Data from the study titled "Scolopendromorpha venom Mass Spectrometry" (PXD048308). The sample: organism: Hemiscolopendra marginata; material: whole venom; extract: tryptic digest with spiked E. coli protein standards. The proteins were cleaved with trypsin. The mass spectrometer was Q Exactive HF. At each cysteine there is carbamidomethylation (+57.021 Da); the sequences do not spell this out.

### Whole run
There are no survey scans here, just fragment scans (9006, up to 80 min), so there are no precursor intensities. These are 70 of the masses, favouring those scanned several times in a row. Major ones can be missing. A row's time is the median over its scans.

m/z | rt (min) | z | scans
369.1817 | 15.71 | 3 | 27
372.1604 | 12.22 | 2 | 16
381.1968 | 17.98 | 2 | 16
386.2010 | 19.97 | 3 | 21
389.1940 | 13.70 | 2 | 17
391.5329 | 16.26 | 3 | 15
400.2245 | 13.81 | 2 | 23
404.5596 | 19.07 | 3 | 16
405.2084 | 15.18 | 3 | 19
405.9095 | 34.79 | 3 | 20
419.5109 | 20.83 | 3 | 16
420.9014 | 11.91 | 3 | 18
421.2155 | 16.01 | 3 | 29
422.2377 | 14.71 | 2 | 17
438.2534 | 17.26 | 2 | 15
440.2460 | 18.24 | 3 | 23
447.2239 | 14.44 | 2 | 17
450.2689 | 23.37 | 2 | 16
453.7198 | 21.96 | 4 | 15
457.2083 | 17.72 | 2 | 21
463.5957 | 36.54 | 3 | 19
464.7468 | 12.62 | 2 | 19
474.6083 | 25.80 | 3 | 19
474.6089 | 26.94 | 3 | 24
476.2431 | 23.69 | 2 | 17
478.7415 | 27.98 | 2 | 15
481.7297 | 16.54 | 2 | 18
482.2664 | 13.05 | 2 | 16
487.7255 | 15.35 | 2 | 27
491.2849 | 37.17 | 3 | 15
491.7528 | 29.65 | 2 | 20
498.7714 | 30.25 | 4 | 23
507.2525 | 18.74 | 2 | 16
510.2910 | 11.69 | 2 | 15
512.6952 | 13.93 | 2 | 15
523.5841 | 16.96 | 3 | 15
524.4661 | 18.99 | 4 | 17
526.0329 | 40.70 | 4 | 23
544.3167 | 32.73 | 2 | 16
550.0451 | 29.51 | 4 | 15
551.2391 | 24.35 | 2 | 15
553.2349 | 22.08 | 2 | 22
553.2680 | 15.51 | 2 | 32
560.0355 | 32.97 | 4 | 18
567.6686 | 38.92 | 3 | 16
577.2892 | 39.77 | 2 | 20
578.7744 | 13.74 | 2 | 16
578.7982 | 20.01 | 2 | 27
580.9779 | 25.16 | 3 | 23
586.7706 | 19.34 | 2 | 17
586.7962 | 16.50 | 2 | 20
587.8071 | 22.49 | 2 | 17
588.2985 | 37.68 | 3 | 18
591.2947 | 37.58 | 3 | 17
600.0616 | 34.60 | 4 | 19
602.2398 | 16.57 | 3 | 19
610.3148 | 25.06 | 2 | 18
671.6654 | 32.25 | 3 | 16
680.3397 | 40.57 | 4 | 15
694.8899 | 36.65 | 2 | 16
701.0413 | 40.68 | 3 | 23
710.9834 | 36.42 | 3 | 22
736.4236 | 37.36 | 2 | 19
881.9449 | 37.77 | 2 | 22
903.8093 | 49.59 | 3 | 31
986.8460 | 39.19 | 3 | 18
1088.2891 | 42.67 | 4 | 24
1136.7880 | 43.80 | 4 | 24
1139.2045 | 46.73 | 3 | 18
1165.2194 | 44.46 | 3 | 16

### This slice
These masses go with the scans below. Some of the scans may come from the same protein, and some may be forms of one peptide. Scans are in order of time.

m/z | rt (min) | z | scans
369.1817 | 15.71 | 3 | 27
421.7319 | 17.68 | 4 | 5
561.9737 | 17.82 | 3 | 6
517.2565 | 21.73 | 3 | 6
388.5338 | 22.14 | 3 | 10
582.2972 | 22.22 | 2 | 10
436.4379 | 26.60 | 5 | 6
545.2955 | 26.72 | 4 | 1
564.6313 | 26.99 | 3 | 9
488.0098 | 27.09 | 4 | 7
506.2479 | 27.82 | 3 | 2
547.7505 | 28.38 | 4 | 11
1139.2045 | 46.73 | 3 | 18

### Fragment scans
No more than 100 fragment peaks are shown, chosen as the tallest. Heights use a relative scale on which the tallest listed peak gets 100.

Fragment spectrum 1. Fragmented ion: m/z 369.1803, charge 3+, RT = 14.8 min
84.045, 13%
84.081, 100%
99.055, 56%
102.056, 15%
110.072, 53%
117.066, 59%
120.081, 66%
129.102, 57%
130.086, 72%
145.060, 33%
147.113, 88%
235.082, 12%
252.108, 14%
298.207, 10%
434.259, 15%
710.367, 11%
Putative peptide: GSNHFESTVK
Probability correct: 0.90
From: Venom protein (A0A646QDF2, Hemiscolopendra marginata)
Annotation:
* 84.045 = imm E-H2O
* 84.081 = imm K-NH3
* 102.056 = imm E
* 110.072 = imm H
* 117.066 = a2
* 120.081 = imm F
* 129.102 = y1-H2O
* 130.086 = y1-NH3
* 145.060 = b2
* 147.113 = y1
* 252.108 = internal-NH
* 434.259 = y4
* 710.367 = y6

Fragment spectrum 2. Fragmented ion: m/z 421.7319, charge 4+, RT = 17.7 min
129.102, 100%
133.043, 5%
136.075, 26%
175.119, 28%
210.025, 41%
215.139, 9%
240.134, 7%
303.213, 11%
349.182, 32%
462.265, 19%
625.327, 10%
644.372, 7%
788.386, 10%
Putative peptide: IEKKPDGKYYISSR
Probability correct: 0.90
From: Venom protein (A0A646QFF7, Hemiscolopendra marginata)
Annotation:
* 136.075 = imm Y
* 175.119 = y1
* 215.139 = a2
* 349.182 = y3
* 462.265 = y4
* 625.327 = y5
* 788.386 = y6

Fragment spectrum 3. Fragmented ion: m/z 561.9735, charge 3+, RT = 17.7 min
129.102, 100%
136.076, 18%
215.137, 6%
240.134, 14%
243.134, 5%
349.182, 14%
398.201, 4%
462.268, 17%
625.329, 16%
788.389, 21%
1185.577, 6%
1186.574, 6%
The same neutral mass as scan 2, at another charge and at about the same time. Recurring here: that scan's y3, y4, y5 and y6.
Putative peptide: IEKKPDGKYYISSR
Probability correct: 0.90
From: Venom protein (A0A646QFF7, Hemiscolopendra marginata)
Annotation:
* 136.076 = imm Y
* 215.137 = a2
* 243.134 = b2
* 349.182 = y3
* 398.201 = internal-KPDG
* 462.268 = y4
* 625.329 = y5
* 788.389 = y6
* 1185.577 = y10
* 1186.574 = y10 M+1

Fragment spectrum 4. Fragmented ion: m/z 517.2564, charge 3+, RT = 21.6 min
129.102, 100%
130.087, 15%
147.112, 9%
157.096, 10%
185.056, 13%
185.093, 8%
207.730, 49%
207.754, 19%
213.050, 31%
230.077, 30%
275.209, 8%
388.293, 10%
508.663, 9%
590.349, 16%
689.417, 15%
Putative peptide: DNSPSQTMVSDIKK
Probability correct: 0.90
From: Venom protein (A0A646QDF2, Hemiscolopendra marginata)
Annotation:
* 129.102 = y1-H2O
* 130.087 = y1-NH3
* 147.112 = y1
* 213.050 = b2-NH3
* 230.077 = b2
* 275.209 = y2
* 388.293 = y3
* 590.349 = y5
* 689.417 = y6

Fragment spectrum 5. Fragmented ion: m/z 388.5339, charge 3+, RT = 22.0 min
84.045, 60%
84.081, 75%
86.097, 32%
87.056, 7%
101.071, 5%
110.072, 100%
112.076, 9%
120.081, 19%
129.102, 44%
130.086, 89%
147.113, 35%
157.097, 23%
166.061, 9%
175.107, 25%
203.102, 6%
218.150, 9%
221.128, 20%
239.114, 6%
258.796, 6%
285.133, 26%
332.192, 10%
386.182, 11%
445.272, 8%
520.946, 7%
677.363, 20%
Putative peptide: TTFHTMLNAK
Probability correct: 0.99
From: Venom protein (A0A646QDF2, Hemiscolopendra marginata)
Annotation:
* 84.081 = imm K-NH3
* 86.097 = imm L/I
* 87.056 = imm N
* 110.072 = imm H
* 120.081 = imm F
* 129.102 = y1-H2O
* 130.086 = y1-NH3
* 147.113 = y1
* 175.107 = a2
* 203.102 = b2
* 218.150 = y2
* 239.114 = internal-HT
* 285.133 = internal-FH
* 332.192 = y3
* 386.182 = internal-TFH
* 445.272 = y4
* 677.363 = y6

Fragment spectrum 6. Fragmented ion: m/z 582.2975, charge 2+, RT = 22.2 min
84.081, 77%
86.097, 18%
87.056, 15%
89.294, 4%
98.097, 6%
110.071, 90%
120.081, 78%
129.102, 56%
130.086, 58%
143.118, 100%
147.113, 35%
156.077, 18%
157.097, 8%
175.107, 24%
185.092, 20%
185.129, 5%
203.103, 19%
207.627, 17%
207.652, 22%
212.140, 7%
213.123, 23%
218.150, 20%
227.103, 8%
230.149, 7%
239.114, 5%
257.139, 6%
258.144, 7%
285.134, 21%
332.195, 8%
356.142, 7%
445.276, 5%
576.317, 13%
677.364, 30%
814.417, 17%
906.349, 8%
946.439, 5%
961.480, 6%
The same neutral mass as scan 5, in a different charge state and at about the same time. The peaks in common include that scan's b2, y1, y2, y3, y4 and y6.
Putative peptide: TTFHTMLNAK
Probability correct: 0.99
From: Venom protein (A0A646QDF2, Hemiscolopendra marginata)
Annotation:
* 84.081 = imm K-NH3
* 86.097 = imm L/I
* 87.056 = imm N
* 110.071 = imm H
* 120.081 = imm F
* 129.102 = y1-H2O
* 130.086 = y1-NH3
* 147.113 = y1
* 175.107 = a2
* 185.092 = b2-H2O
* 203.103 = b2
* 218.150 = y2
* 239.114 = internal-HT
* 257.139 = internal-FH-CO
* 285.134 = internal-FH
* 332.195 = y3
* 445.276 = y4
* 576.317 = y5
* 677.364 = y6
* 814.417 = y7
* 946.439 = b8

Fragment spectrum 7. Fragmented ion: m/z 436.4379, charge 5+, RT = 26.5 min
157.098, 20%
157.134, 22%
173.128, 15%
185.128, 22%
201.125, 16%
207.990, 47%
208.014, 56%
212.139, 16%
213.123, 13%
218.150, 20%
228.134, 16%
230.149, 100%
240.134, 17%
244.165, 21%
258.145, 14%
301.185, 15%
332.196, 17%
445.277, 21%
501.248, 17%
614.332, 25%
Compared with scan 6, this peptide measures about 1014.57 Da heavier. The peaks in common include that scan's y2, y3 and y4.
Putative peptide: TKEKSEAIKTTFHTMLNAK
Probability correct: 0.60
From: Venom protein (A0A646QDF2, Hemiscolopendra marginata), if the peptide is right
Annotation:
* 201.125 = y2-NH3
* 212.139 = b2-H2O
* 213.123 = b2-NH3
* 218.150 = y2
* 230.149 = b2
* 332.196 = y3
* 445.277 = y4

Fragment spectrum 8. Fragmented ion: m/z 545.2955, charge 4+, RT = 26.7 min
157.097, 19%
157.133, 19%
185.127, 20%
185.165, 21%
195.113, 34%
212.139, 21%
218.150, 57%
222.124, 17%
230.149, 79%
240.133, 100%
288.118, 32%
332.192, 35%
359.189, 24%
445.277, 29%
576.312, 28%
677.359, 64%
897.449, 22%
Compared with scan 6, the neutral mass is about 1014.57 Da heavier. Recurring here: that scan's y2, y3, y4, y5 and y6.
Putative peptide: TKEKSEAIKTTFHTMLNAK
Probability correct: 0.90
From: Venom protein (A0A646QDF2, Hemiscolopendra marginata)
Annotation:
* 157.133 = internal-AI-CO
* 185.127 = internal-AI
* 212.139 = b2-H2O
* 218.150 = y2
* 230.149 = b2
* 288.118 = internal-SEA
* 332.192 = y3
* 359.189 = b3
* 445.277 = y4
* 576.312 = y5
* 677.359 = y6

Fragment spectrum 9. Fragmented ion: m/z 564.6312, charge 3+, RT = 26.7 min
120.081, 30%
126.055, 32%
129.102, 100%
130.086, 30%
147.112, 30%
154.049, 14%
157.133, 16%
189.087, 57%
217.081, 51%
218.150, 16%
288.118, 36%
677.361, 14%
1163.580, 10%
Relative to scan 6, this peptide measures about 528.29 Da heavier. Recurring here: that scan's y1, y2 and y6.
Putative peptide: SEAIKTTFHTMLNAK
Probability correct: 0.90
From: Venom protein (A0A646QDF2, Hemiscolopendra marginata)
Annotation:
* 120.081 = imm F
* 129.102 = y1-H2O
* 130.086 = y1-NH3
* 147.112 = y1
* 189.087 = a2
* 217.081 = b2
* 218.150 = y2
* 288.118 = b3
* 677.361 = y6
* 1163.580 = y10

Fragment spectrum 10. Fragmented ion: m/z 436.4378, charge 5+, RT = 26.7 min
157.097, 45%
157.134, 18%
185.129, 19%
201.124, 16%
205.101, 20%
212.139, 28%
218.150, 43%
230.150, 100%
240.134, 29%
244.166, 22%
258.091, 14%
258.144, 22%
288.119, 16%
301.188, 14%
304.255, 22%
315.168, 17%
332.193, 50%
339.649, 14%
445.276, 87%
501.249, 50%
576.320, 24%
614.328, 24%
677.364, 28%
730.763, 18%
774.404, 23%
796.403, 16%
The same neutral mass as scan 8, at another charge and at about the same time. Recurring here: that scan's b2, y2, y3, y4, y5 and y6.
Putative peptide: TKEKSEAIKTTFHTMLNAK
Probability correct: 0.90
From: Venom protein (A0A646QDF2, Hemiscolopendra marginata)
Annotation:
* 157.134 = internal-AI-CO
* 185.129 = internal-AI
* 201.124 = y2-NH3
* 212.139 = b2-H2O
* 218.150 = y2
* 230.150 = b2
* 240.134 = internal-KE-H2O
* 258.144 = internal-KE
* 288.119 = internal-SEA
* 315.168 = y3-NH3
* 332.193 = y3
* 445.276 = y4
* 576.320 = y5
* 677.364 = y6
* 774.404 = b7
* 796.403 = y7-H2O

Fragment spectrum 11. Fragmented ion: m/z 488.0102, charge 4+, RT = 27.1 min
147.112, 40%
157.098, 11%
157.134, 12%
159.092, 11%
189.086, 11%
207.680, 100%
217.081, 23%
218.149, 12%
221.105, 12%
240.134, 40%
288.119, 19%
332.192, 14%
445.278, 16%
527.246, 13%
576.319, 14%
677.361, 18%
Relative to scan 10, the neutral mass is about 229.14 Da lighter. The peaks in common include that scan's y2, y3, y4, y5 and y6.
Putative peptide: EKSEAIKTTFHTMLNAK
Probability correct: 0.90
From: Venom protein (A0A646QDF2, Hemiscolopendra marginata)
Annotation:
* 147.112 = y1
* 189.086 = internal-SE-CO
* 217.081 = internal-SE
* 218.149 = y2
* 240.134 = b2-H2O
* 288.119 = internal-SEA
* 332.192 = y3
* 445.278 = y4
* 527.246 = b5-H2O
* 576.319 = y5
* 677.361 = y6

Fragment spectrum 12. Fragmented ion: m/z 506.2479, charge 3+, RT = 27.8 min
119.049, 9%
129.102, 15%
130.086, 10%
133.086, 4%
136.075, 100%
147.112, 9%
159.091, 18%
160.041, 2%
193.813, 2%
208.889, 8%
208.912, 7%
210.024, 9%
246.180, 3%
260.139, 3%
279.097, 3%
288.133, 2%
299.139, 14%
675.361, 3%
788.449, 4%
Putative peptide: YYDTWIDKGEVK
Probability correct: 0.90
From: Venom protein (A0A646QDF2, Hemiscolopendra marginata)
Annotation:
* 129.102 = y1-H2O
* 130.086 = y1-NH3
* 136.075 = imm Y
* 147.112 = y1
* 159.091 = imm W
* 246.180 = y2
* 260.139 = internal-TW-CO
* 279.097 = internal-YD
* 288.133 = internal-TW
* 299.139 = a2
* 675.361 = y6
* 788.449 = y7

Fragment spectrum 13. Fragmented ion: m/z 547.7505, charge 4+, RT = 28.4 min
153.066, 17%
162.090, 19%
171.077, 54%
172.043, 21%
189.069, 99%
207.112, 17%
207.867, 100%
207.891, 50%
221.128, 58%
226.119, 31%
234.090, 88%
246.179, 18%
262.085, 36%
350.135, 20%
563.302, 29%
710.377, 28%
Putative peptide: CTFSDMVNKGSNHFESTVK
Probability correct: 0.60
From: Venom protein (A0A646QDF2, Hemiscolopendra marginata), if the peptide is right
Annotation:
* 234.090 = a2
* 246.179 = y2
* 262.085 = b2
* 350.135 = internal-FSD
* 563.302 = y5
* 710.377 = y6

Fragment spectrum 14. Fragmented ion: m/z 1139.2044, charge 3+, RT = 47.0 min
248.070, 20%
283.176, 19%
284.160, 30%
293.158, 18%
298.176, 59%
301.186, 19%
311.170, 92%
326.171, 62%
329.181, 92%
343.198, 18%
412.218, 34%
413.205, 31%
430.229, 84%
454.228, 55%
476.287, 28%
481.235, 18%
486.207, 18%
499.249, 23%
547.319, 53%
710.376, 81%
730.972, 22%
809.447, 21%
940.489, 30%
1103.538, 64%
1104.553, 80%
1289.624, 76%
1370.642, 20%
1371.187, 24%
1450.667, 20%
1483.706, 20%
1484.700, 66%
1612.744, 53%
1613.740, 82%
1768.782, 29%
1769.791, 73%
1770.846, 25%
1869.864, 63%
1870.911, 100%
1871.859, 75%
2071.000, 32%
Putative peptide: NTLTSCPDIQSESITGVEGHWYMVYASTLR
Probability correct: 0.90
From: Venom protein (A0A646QDF2, Hemiscolopendra marginata)
Annotation:
* 248.070 = internal-SC
* 301.186 = a3
* 311.170 = b3-H2O
* 326.171 = internal-PDI
* 329.181 = b3
* 412.218 = b4-H2O
* 413.205 = b4-NH3
* 430.229 = b4
* 454.228 = internal-PDIQ
* 476.287 = y4
* 499.249 = b5-H2O
* 547.319 = y5
* 710.376 = y6
* 809.447 = y7
* 940.489 = y8
* 1103.538 = y9
* 1289.624 = y10
* 1483.706 = y12
* 1484.700 = y26-H2O(2+)
* 1612.744 = y13
* 1613.740 = y13 M+1
* 1869.864 = y16

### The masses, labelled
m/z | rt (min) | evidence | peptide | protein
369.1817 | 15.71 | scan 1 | GSNHFESTVK | Venom protein (A0A646QDF2)
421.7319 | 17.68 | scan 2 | IEKKPDGKYYISSR | Venom protein (A0A646QFF7)
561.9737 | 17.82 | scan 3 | IEKKPDGKYYISSR | Venom protein (A0A646QFF7)
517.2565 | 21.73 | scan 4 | DNSPSQTMVSDIKK | Venom protein (A0A646QDF2)
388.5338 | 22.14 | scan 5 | TTFHTMLNAK | Venom protein (A0A646QDF2)
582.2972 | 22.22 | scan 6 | TTFHTMLNAK | Venom protein (A0A646QDF2)
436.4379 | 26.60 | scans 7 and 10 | TKEKSEAIKTTFHTMLNAK | Venom protein (A0A646QDF2)
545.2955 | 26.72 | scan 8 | TKEKSEAIKTTFHTMLNAK | Venom protein (A0A646QDF2)
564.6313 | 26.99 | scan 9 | SEAIKTTFHTMLNAK | Venom protein (A0A646QDF2)
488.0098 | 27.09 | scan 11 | EKSEAIKTTFHTMLNAK | Venom protein (A0A646QDF2)
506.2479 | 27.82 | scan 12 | YYDTWIDKGEVK | Venom protein (A0A646QDF2)
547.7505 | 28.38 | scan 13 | CTFSDMVNKGSNHFESTVK (uncertain) | Venom protein (A0A646QDF2), if the peptide is right
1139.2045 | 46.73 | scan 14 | NTLTSCPDIQSESITGVEGHWYMVYASTLR | Venom protein (A0A646QDF2)

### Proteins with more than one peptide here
- Scans 1, 4, 5, 6, 8, 9, 10, 11, 12 and 14: 8 peptides of Venom protein (A0A646QDF2, Hemiscolopendra marginata). These scans cover residues 20-49, 63-72, 77-90, 96-107 and 143-161 of its 178 residues. Scans 7 and 13 may belong here too.